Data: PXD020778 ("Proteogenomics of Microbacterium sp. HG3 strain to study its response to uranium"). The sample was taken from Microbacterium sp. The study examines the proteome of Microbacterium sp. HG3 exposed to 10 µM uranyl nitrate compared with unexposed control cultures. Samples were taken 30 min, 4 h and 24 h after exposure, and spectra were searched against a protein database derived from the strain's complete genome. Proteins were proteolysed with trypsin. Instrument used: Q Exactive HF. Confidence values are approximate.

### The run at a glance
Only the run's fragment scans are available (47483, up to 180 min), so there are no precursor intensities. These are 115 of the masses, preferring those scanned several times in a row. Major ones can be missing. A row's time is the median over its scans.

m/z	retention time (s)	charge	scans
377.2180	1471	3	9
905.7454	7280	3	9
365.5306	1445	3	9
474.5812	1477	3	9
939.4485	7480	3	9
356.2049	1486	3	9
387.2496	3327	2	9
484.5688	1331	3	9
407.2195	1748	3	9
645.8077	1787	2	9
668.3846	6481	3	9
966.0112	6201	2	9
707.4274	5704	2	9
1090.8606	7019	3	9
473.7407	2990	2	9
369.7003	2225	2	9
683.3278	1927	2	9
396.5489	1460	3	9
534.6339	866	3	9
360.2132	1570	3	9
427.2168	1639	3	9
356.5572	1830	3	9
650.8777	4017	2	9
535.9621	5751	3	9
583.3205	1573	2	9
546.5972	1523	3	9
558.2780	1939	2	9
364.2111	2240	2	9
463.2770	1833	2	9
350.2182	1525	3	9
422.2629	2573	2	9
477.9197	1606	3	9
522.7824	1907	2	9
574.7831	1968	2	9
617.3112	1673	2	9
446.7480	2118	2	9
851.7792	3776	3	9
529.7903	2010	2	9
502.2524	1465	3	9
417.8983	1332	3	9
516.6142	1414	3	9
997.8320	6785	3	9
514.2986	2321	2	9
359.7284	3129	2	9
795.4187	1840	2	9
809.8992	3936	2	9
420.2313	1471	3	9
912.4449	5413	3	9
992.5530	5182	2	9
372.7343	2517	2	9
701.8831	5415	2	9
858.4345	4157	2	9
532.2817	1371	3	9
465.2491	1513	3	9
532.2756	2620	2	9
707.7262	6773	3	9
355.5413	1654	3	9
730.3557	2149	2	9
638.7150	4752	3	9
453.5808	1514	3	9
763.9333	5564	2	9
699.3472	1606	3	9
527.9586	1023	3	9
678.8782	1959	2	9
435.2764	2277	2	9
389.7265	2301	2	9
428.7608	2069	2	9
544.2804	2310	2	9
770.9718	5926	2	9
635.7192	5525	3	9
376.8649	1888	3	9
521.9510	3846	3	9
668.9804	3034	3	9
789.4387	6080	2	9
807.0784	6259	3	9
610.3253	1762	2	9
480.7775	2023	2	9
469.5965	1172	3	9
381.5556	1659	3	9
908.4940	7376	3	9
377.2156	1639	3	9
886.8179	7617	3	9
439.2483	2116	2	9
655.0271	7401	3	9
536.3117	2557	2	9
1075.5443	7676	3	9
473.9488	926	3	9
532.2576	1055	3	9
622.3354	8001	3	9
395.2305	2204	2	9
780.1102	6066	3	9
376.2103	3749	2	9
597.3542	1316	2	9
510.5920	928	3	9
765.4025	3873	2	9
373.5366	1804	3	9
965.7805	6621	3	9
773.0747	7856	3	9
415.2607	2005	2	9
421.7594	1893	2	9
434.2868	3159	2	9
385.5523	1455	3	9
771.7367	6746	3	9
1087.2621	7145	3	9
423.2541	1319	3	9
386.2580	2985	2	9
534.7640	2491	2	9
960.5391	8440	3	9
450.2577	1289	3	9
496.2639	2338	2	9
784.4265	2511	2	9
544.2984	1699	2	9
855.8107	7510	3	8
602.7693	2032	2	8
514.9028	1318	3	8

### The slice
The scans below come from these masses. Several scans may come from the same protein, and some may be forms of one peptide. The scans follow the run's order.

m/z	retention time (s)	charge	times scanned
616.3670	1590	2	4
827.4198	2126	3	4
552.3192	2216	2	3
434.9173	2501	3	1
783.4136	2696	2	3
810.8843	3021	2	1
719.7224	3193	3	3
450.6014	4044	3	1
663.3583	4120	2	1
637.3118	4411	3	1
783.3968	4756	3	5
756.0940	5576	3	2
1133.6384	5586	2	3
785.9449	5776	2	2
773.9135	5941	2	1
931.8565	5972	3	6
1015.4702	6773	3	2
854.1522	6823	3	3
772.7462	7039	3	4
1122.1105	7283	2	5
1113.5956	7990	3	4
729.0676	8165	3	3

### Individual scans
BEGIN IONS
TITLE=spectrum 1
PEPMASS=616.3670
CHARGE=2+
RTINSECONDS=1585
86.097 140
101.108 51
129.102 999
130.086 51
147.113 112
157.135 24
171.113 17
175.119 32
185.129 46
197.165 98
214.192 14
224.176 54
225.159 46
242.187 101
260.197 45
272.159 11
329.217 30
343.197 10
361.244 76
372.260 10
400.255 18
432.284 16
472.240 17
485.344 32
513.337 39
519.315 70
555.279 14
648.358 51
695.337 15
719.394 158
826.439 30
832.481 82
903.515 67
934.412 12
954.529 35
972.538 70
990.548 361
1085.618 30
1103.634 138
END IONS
Leading candidate: KLSAIAESATLK [very strong, 99%]
Assigned peaks: 86.097 immonium L/I; 101.108 a1; 129.102 y1-H2O; 130.086 y1-NH3; 147.113 y1; 157.135 internal AI-CO; 185.129 internal AI; 214.192 a2; 224.176 b2-H2O; 225.159 b2-NH3; 242.187 b2; 260.197 y2; 272.159 internal LSA; 329.217 b3; 343.197 internal SAIA; 361.244 y3; 372.260 a4; 400.255 b4; 432.284 y4; 485.344 a5; 513.337 b5; 519.315 y5; 648.358 y6; 719.394 y7; 832.481 y8; 903.515 y9; 954.529 b10-H2O; 972.538 b10; 990.548 y10; 1085.618 b11; 1103.634 y11

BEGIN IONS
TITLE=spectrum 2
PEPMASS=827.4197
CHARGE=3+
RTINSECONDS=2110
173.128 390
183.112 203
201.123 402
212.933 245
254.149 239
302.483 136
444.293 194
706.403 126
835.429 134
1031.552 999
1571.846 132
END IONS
Leading candidate: VTATPSEHSPEGKQPVEFDAVVR [weak, 60%]; or something else [weak, 40%]
Assigned peaks: 173.128 a2; 183.112 b2-H2O; 201.123 b2; 254.149 b3-H2O; 444.293 y4; 835.429 y7; 1031.552 y9

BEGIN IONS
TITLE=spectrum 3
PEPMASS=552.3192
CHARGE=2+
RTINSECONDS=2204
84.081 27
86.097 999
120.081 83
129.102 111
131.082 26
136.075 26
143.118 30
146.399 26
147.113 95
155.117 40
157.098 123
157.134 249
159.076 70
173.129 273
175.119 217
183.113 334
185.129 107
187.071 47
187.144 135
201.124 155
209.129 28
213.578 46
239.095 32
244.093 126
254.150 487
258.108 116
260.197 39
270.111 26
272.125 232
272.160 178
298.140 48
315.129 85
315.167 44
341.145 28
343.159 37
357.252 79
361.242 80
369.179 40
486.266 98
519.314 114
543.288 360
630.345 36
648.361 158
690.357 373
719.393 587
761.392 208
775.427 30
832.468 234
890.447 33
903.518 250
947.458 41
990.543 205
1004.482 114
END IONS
Against scan 1, the neutral mass is about 128.10 Da lighter. Shared peaks include that scan's y2, y3, y5, y6, y7, y8, y9 and y10. Moved by the same mass: that scan's b3 to 201.124 (b2 here), b4 to 272.160 (b3 here).
Leading candidate: LSAIAESATLK [very strong, 99%]
Assigned peaks: 84.081 immonium K-NH3; 86.097 immonium L/I; 129.102 y1-H2O; 131.082 internal SA-CO; 147.113 y1; 157.134 internal AI-CO; 159.076 internal SA; 173.129 a2; 183.113 b2-H2O; 185.129 internal AI; 201.124 b2; 254.150 b3-H2O; 260.197 y2; 272.160 b3; 361.242 y3; 519.314 y5; 630.345 y6-H2O; 648.361 y6; 719.393 y7; 832.468 y8; 903.518 y9; 990.543 y10
Likely also present: VGDAAFGPVDR [z=2] - 157.098 b2; 175.119 y1; 272.125 b3; 343.159 b4; 486.266 y4; 543.288 y5; 690.357 y6; 761.392 y7; 947.458 y9; 1004.482 y10

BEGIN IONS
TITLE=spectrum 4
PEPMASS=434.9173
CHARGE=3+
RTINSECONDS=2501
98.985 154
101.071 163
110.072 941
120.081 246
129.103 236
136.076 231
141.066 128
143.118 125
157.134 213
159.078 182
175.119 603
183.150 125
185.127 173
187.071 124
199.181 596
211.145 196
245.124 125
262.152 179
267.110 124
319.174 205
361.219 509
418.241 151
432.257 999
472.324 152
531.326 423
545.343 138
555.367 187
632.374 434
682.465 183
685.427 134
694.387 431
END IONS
Leading candidate: DKVSLQSLAVSR [very strong, 98%]
Assigned peaks: 101.071 immonium Q; 175.119 y1; 245.124 y2-NH3; 262.152 y2; 361.219 y3; 432.257 y4; 545.343 y5; 632.374 y6
Likely also present: LLDEHYLVGSR [z=3] - 319.174 y3; 418.241 y4; 531.326 y5; 694.387 y6

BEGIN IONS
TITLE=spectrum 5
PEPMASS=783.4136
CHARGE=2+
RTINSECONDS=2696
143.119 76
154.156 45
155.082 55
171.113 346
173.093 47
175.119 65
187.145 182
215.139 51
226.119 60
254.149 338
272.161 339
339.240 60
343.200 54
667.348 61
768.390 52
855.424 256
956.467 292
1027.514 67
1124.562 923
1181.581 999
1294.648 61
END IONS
Leading candidate: no peptide assigned

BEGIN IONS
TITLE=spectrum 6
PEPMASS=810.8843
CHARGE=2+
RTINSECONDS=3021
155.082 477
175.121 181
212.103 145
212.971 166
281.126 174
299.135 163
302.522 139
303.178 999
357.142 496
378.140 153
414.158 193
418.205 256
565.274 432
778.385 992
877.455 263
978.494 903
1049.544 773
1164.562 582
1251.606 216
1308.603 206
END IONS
Leading candidate: ASGPGSDATVNVFDGAR [very strong, 99%]
Assigned peaks: 155.082 internal GP; 175.121 y1; 212.103 internal GPG; 299.135 internal SGPG; 303.178 y3; 357.142 internal PGSD; 418.205 y4; 565.274 y5; 778.385 y7; 877.455 y8; 978.494 y9; 1049.544 y10; 1164.562 y11; 1251.606 y12; 1308.603 y13

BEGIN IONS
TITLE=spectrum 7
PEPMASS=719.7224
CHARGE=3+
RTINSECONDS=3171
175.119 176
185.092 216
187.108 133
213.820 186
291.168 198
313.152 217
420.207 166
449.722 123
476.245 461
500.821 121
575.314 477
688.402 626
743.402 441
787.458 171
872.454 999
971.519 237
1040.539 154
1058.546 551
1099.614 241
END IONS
Leading candidate: TLRDSGLEVSPSQVIVTNGGK [strong, 90%]
Assigned peaks: 185.092 internal SP; 187.108 y2-NH3; 313.152 internal PSQ; 476.245 y5; 575.314 y6; 688.402 y7; 743.402 b7; 787.458 y8; 872.454 b8; 971.519 b9; 1040.539 b10-H2O; 1058.546 b10; 1099.614 y11

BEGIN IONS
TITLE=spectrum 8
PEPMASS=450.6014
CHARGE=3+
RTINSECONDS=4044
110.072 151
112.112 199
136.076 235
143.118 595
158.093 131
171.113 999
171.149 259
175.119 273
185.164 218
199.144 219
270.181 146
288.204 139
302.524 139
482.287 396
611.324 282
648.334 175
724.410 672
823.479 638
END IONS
Leading candidate: SGIVAVVLEGHLR [very strong, 99%]
Assigned peaks: 110.072 immonium H; 143.118 internal GI-CO; 158.093 y1-NH3; 171.113 internal GI; 171.149 internal VV-CO; 175.119 y1; 199.144 internal VV; 270.181 internal GIV; 288.204 y2; 482.287 y4; 611.324 y5; 724.410 y6; 823.479 y7

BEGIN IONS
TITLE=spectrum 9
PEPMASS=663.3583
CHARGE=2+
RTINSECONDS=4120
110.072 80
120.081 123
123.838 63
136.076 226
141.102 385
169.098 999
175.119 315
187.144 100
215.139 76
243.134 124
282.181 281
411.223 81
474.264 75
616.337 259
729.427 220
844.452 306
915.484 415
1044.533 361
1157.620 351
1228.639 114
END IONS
Leading candidate: PALEADIAAVAER [very strong, 99%]
Assigned peaks: 141.102 a2; 169.098 b2; 175.119 y1; 215.139 internal LE-CO; 243.134 internal LE; 282.181 b3; 411.223 b4; 474.264 y4; 616.337 y6; 729.427 y7; 844.452 y8; 915.484 y9; 1044.533 y10; 1157.620 y11; 1228.639 y12

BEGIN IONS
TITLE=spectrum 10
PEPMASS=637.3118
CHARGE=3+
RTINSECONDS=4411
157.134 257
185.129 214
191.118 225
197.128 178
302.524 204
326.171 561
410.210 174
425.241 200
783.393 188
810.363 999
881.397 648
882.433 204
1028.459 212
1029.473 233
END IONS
Leading candidate: LADGTPVEVFAGADQEYK [strong, 90%]
Assigned peaks: 157.134 a2; 185.129 b2; 197.128 internal PV; 326.171 internal PVE; 425.241 internal PVEV; 783.393 b8; 810.363 y7; 881.397 y8; 1028.459 y9

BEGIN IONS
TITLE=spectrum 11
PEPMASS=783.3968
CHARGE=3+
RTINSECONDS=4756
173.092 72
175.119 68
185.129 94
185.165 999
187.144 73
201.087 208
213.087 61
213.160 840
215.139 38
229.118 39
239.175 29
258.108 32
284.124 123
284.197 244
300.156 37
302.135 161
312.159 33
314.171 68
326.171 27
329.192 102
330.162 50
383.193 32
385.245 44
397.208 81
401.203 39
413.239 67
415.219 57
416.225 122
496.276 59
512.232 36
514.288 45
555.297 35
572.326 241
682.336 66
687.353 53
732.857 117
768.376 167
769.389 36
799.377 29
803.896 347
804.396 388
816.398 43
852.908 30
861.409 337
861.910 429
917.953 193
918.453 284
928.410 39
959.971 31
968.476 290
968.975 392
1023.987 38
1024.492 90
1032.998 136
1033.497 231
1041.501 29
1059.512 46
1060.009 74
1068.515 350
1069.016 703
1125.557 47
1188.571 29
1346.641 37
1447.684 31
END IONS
Leading candidate: VLAETLDAATGTFLEEDRSPGR [very strong, 99%]
Assigned peaks: 173.092 internal AT; 175.119 y1; 185.129 internal LA; 185.165 a2; 187.144 internal TL-CO; 201.087 internal AE; 213.160 b2; 215.139 internal TL; 229.118 internal LD; 258.108 internal DAA; 284.124 internal AET-H2O; 284.197 b3; 300.156 internal LDA; 302.135 internal AET; 314.171 internal LAE; 329.192 y3; 385.245 a4; 401.203 internal TLDA; 413.239 b4; 415.219 internal LAET; 416.225 y4; 496.276 b5-H2O; 514.288 b5; 555.297 y5-NH3; 572.326 y5; 682.336 y12^2+; 687.353 y6; 732.857 y13^2+; 768.376 y14^2+; 799.377 y7-NH3; 803.896 y15^2+; 804.396 y15^2+ 13C; 816.398 y7; 861.409 y16^2+; 861.910 y16^2+ 13C; 917.953 y17^2+; 918.453 y17^2+ 13C; 928.410 y8-NH3; 968.476 y18^2+; 968.975 y18^2+ 13C; 1023.987 y19-H2O^2+; 1024.492 y19-NH3^2+; 1032.998 y19^2+; 1033.497 y19^2+ 13C; 1041.501 y9-NH3; 1059.512 y20-H2O^2+; 1060.009 y20-NH3^2+; 1068.515 y20^2+; 1069.016 y20^2+ 13C; 1188.571 y10-NH3; 1346.641 y12-NH3; 1447.684 y13-NH3

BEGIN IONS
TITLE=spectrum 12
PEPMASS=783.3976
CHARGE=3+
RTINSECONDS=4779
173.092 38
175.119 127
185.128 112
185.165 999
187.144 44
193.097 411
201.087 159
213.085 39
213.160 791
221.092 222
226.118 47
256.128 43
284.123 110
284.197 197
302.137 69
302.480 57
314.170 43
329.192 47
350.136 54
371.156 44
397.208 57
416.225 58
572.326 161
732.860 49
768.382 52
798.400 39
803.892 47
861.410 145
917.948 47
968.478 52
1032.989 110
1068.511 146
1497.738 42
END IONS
The same precursor as scan 11 and at about the same time. The peaks in common include that scan's y13^2+, y14^2+, y15^2+, y16^2+, y17^2+, y18^2+, y19^2+ and y20^2+.
Leading candidate: VLAETLDAATGTFLEEDRSPGR [very strong, 99%]
Assigned peaks: 173.092 internal AT; 175.119 y1; 185.128 internal LA; 185.165 a2; 201.087 internal AE; 213.160 b2; 284.123 internal AET-H2O; 284.197 b3; 302.137 internal AET; 314.170 internal LAE; 329.192 y3; 416.225 y4; 572.326 y5; 732.860 y13^2+; 768.382 y14^2+; 803.892 y15^2+; 861.410 y16^2+; 917.948 y17^2+; 968.478 y18^2+; 1032.989 y19^2+; 1068.511 y20^2+

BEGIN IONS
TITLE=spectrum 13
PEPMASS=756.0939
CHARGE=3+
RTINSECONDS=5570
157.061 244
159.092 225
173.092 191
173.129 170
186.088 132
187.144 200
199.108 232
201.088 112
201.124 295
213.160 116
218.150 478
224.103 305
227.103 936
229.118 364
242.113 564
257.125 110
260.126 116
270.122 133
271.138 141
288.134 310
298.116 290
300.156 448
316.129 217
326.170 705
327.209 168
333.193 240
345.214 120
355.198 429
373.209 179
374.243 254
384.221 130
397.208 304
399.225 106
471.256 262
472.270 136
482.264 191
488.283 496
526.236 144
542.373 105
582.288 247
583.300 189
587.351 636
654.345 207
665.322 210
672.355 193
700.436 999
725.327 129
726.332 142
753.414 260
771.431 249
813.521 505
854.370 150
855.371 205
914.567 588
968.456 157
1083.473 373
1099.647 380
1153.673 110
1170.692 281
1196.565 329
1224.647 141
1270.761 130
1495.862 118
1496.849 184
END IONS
Leading candidate: ATSIVEAVPEVAGQTILVNGVAK [very strong, 99%]
Assigned peaks: 173.092 b2; 186.088 internal GQ; 199.108 internal PE-CO; 201.088 internal EA; 201.124 y2-NH3; 213.160 internal IV; 218.150 y2; 227.103 internal PE; 229.118 internal VE; 242.113 b3-H2O; 257.125 internal AGQ; 260.126 b3; 271.138 internal VNG; 300.156 internal VEA; 326.170 internal VPE; 345.214 a4; 355.198 b4-H2O; 373.209 b4; 374.243 y4; 397.208 internal EAVP; 399.225 internal VEAV; 471.256 y5-NH3; 488.283 y5; 582.288 internal PEVAGQ; 587.351 y6; 654.345 b7-H2O; 672.355 b7; 700.436 y7; 753.414 b8-H2O; 771.431 b8; 813.521 y8; 914.567 y9; 1099.647 y11; 1170.692 y12; 1224.647 b13; 1495.862 y15

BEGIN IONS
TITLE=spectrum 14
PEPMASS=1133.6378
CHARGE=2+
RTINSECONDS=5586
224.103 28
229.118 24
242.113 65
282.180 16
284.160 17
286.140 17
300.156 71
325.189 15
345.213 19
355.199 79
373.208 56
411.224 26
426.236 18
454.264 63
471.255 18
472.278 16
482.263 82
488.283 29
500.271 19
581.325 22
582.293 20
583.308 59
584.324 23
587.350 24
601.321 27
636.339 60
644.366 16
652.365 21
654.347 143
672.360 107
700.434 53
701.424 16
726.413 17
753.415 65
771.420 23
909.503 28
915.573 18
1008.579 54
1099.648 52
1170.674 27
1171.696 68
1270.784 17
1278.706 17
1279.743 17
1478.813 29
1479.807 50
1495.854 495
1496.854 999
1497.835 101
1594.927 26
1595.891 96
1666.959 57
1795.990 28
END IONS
The same neutral mass as scan 13, in a different charge state and at about the same time. Recurring here: that scan's b7, b8, y5, y6, y7, y11, y12 and y15.
Leading candidate: ATSIVEAVPEVAGQTILVNGVAK [strong, 90%]
Assigned peaks: 229.118 internal VE; 242.113 b3-H2O; 300.156 internal VEA; 345.213 a4; 355.199 b4-H2O; 373.208 b4; 454.264 b5-H2O; 471.255 y5-NH3; 472.278 b5; 488.283 y5; 582.293 internal PEVAGQ; 583.308 b6-H2O; 587.350 y6; 601.321 b6; 644.366 a7; 654.347 b7-H2O; 672.360 b7; 700.434 y7; 753.415 b8-H2O; 771.420 b8; 1099.648 y11; 1170.674 y12; 1478.813 y15-NH3; 1479.807 y15-NH3 13C; 1495.854 y15; 1594.927 y16

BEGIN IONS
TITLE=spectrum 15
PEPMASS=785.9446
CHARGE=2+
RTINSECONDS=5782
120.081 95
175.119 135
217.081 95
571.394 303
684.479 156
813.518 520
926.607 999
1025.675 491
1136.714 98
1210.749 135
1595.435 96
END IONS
Leading candidate: TDGSGQVIEIGILLR [very strong, 99%]
Assigned peaks: 175.119 y1; 217.081 b2; 571.394 y5; 684.479 y6; 813.518 y7; 926.607 y8; 1025.675 y9; 1136.714 y10-NH3; 1210.749 y11

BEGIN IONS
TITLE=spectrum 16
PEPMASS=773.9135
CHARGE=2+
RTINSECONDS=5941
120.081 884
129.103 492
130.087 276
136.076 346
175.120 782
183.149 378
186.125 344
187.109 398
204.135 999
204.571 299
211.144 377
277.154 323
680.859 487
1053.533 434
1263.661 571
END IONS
Leading candidate: VSPPLFESMELLGK [strong, 90%]
Assigned peaks: 120.081 immonium F; 129.103 y1-H2O; 130.087 y1-NH3; 183.149 internal PL-CO; 186.125 y2-H2O; 187.109 b2; 204.135 y2; 211.144 internal PL; 680.859 y12^2+; 1053.533 y9; 1263.661 y11

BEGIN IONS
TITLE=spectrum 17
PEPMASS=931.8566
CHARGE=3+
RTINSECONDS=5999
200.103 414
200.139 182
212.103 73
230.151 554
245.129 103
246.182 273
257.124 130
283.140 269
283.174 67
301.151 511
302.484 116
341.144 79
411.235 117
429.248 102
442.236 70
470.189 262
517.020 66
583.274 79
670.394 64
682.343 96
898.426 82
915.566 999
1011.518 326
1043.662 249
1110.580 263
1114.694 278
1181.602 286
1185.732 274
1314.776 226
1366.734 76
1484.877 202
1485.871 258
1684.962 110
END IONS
Leading candidate: AGATKPNEEIVAQGLEAAKPFIAQLVK [very strong, 99%]
Assigned peaks: 200.103 b3; 200.139 internal AK; 212.103 internal PN; 230.151 internal TK; 245.129 internal PF; 246.182 y2; 257.124 internal AQG; 283.140 b4-H2O; 301.151 b4; 341.144 internal PNE; 411.235 b5-H2O; 429.248 b5; 470.189 internal PNEE; 583.274 internal PNEEI; 670.394 internal PFIAQL; 682.343 internal PNEEIV; 898.426 b9; 915.566 y8; 1011.518 b10; 1043.662 y9; 1110.580 b11; 1114.694 y10; 1181.602 b12; 1185.732 y11; 1314.776 y12; 1484.877 y14; 1485.871 y14 13C

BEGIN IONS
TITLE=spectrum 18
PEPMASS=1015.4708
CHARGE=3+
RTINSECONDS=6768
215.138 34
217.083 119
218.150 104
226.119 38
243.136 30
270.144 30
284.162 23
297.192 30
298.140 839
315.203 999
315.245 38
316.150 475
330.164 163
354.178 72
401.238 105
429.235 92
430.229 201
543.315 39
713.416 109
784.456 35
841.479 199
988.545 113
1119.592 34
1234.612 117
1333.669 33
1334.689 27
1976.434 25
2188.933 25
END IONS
Leading candidate: no reliable match

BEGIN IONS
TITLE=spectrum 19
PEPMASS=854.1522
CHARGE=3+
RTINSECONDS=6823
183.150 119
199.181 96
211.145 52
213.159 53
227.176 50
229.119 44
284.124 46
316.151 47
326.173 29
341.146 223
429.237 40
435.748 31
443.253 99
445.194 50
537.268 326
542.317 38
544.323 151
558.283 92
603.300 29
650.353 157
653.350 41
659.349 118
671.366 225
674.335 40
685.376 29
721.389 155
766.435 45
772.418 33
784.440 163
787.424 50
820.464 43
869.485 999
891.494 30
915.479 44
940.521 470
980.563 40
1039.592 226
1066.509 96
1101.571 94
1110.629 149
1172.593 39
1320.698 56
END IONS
Leading candidate: unknown
Several fragments fit a peptide of similar m/z: LVDEAHAAMAGPLLAWQLANQWR [z=3] - 213.159 b2; 603.300 y4; 674.335 y5; 787.424 y6; 915.479 y7; 1172.593 y9

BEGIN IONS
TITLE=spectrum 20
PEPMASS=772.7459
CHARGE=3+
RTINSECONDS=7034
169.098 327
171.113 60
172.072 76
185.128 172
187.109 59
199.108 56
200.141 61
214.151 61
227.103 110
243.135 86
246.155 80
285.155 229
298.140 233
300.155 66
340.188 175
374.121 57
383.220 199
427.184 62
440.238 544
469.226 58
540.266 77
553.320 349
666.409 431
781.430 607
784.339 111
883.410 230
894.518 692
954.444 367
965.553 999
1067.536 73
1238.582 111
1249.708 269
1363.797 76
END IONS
Leading candidate: APELEEDVALGNIALDLLGHAR [strong, 95%]
Assigned peaks: 169.098 b2; 171.113 internal VA; 172.072 internal GN; 185.128 internal AL; 199.108 internal PE-CO; 227.103 internal PE; 243.135 internal EL; 246.155 y2; 285.155 internal LGN; 298.140 b3; 300.155 internal ALD; 340.188 internal PEL; 374.121 internal EED; 383.220 y3; 440.238 y4; 540.266 b5; 553.320 y5; 666.409 y6; 781.430 y7; 784.339 b7; 883.410 b8; 894.518 y8; 954.444 b9; 965.553 y9; 1067.536 b10; 1238.582 b12; 1249.708 y12

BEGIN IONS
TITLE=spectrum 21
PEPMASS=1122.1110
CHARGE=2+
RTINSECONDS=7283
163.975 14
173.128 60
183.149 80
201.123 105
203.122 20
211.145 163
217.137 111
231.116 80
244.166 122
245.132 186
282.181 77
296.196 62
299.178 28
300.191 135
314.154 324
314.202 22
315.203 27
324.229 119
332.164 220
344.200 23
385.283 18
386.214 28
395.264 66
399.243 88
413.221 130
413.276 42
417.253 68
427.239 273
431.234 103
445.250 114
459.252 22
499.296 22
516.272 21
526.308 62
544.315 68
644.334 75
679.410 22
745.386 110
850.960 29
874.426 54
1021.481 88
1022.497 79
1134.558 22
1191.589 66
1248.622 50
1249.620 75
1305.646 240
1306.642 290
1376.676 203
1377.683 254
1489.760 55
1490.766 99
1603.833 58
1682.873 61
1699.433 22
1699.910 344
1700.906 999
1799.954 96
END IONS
Leading candidate: MLSIVPLLAGGGLFETGAGGSAPK [very strong, 99%]
Assigned peaks: 173.128 internal LS-CO; 183.149 internal PL-CO; 201.123 internal LS; 211.145 internal PL; 217.137 a2; 244.166 y2; 245.132 b2; 282.181 internal SIV-H2O; 300.191 internal SIV; 314.154 b3-H2O; 315.203 y3; 324.229 internal PLL; 332.164 b3; 395.264 internal PLLA; 413.276 internal LSIV; 417.253 a4; 427.239 b4-H2O; 445.250 b4; 459.252 y5; 516.272 y6; 526.308 b5-H2O; 544.315 b5; 644.334 y8; 745.386 y9; 874.426 y10; 1021.481 y11; 1191.589 y13; 1248.622 y14; 1249.620 y14 13C; 1305.646 y15; 1306.642 y15 13C; 1376.676 y16; 1377.683 y16 13C; 1489.760 y17; 1490.766 y17 13C; 1682.873 y19-NH3; 1699.910 y19

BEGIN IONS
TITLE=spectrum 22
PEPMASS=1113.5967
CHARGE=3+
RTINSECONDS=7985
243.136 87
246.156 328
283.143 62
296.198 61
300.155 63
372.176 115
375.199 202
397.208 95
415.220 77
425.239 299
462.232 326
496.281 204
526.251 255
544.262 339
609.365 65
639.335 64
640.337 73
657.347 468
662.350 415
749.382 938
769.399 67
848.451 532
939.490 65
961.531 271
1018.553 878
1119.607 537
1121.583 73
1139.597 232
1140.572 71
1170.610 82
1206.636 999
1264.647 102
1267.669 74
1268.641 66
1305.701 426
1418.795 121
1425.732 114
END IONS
Leading candidate: TALEELPNATVGAGTPVVEALVSTGLVSSLSEAR [very strong, 99%]
Assigned peaks: 243.136 internal LE; 246.156 y2; 283.143 internal PNA; 296.198 internal PVV; 300.155 internal VEA; 372.176 internal LEE; 375.199 y3; 397.208 b4-H2O; 415.220 b4; 425.239 internal PVVE; 462.232 y4; 496.281 internal PVVEA; 526.251 b5-H2O; 544.262 b5; 609.365 internal PVVEAL; 639.335 b6-H2O; 657.347 b6; 662.350 y6; 749.382 y7; 848.451 y8; 939.490 b9; 961.531 y9; 1018.553 y10; 1119.607 y11; 1121.583 b11-H2O; 1139.597 b11; 1206.636 y12; 1267.669 b13; 1305.701 y13; 1418.795 y14; 1425.732 b15

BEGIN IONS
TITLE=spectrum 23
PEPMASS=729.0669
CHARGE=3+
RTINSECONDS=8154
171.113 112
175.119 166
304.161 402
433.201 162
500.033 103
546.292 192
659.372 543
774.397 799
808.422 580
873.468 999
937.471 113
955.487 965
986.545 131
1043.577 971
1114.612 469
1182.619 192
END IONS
Leading candidate: no peptide assigned

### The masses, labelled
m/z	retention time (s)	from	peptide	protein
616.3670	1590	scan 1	KLSAIAESATLK	Aminotransferase (A0AAJ5SKU3)
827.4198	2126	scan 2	VTATPSEHSPEGKQPVEFDAVVR (uncertain)	-
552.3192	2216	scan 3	LSAIAESATLK	Aminotransferase (A0AAJ5SKU3)
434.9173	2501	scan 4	DKVSLQSLAVSR	ABC-F family ATP-binding cassette domain-containing protein (A0AAJ5VD99)
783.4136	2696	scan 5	not assigned	-
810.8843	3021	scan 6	ASGPGSDATVNVFDGAR	-
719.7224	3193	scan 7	TLRDSGLEVSPSQVIVTNGGK	Aminotransferase (A0AAJ5SKU3)
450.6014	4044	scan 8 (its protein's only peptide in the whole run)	SGIVAVVLEGHLR	LacI family transcriptional regulator (A0AAD3WZR7) (rests on one peptide)
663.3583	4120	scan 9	PALEADIAAVAER	-
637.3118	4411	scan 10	LADGTPVEVFAGADQEYK	Aminotransferase (A0AAJ5SKU3)
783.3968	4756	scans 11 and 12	VLAETLDAATGTFLEEDRSPGR	NADP-dependent isocitrate dehydrogenase (A0ACD4B8W8)
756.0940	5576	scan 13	ATSIVEAVPEVAGQTILVNGVAK	Aminotransferase (A0AAJ5SKU3)
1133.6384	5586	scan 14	ATSIVEAVPEVAGQTILVNGVAK	Aminotransferase (A0AAJ5SKU3)
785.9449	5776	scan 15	TDGSGQVIEIGILLR	-
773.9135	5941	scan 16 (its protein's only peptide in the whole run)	VSPPLFESMELLGK	gltX (rests on one peptide)
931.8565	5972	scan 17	AGATKPNEEIVAQGLEAAKPFIAQLVK	-
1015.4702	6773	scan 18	not assigned	-
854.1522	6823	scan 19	not assigned	-
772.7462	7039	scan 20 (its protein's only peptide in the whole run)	APELEEDVALGNIALDLLGHAR	Putative phenylacetic acid degradation protein PaaC/phenylacetate-CoA oxygenase, PaaI subunit (A0A4Y4B3R9) (rests on one peptide)
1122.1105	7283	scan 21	MLSIVPLLAGGGLFETGAGGSAPK	NADP-dependent isocitrate dehydrogenase (A0ACD4B8W8)
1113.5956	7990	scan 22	TALEELPNATVGAGTPVVEALVSTGLVSSLSEAR	-
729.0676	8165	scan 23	not assigned	-

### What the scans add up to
- Scans 1, 3, 7, 10, 13 and 14: 5 peptides of Aminotransferase (PWF71_13545, A0AAJ5SKU3, Microbacterium maritypicum). These scans cover residues 10-21, 85-105, 138-155 and 220-242 of its 399 residues.
- Scans 11, 12 and 21: 2 peptides of NADP-dependent isocitrate dehydrogenase (NMQ05_05555, A0ACD4B8W8, Microbacterium maritypicum). These scans cover residues 563-586 and 626-647 of its 739 residues.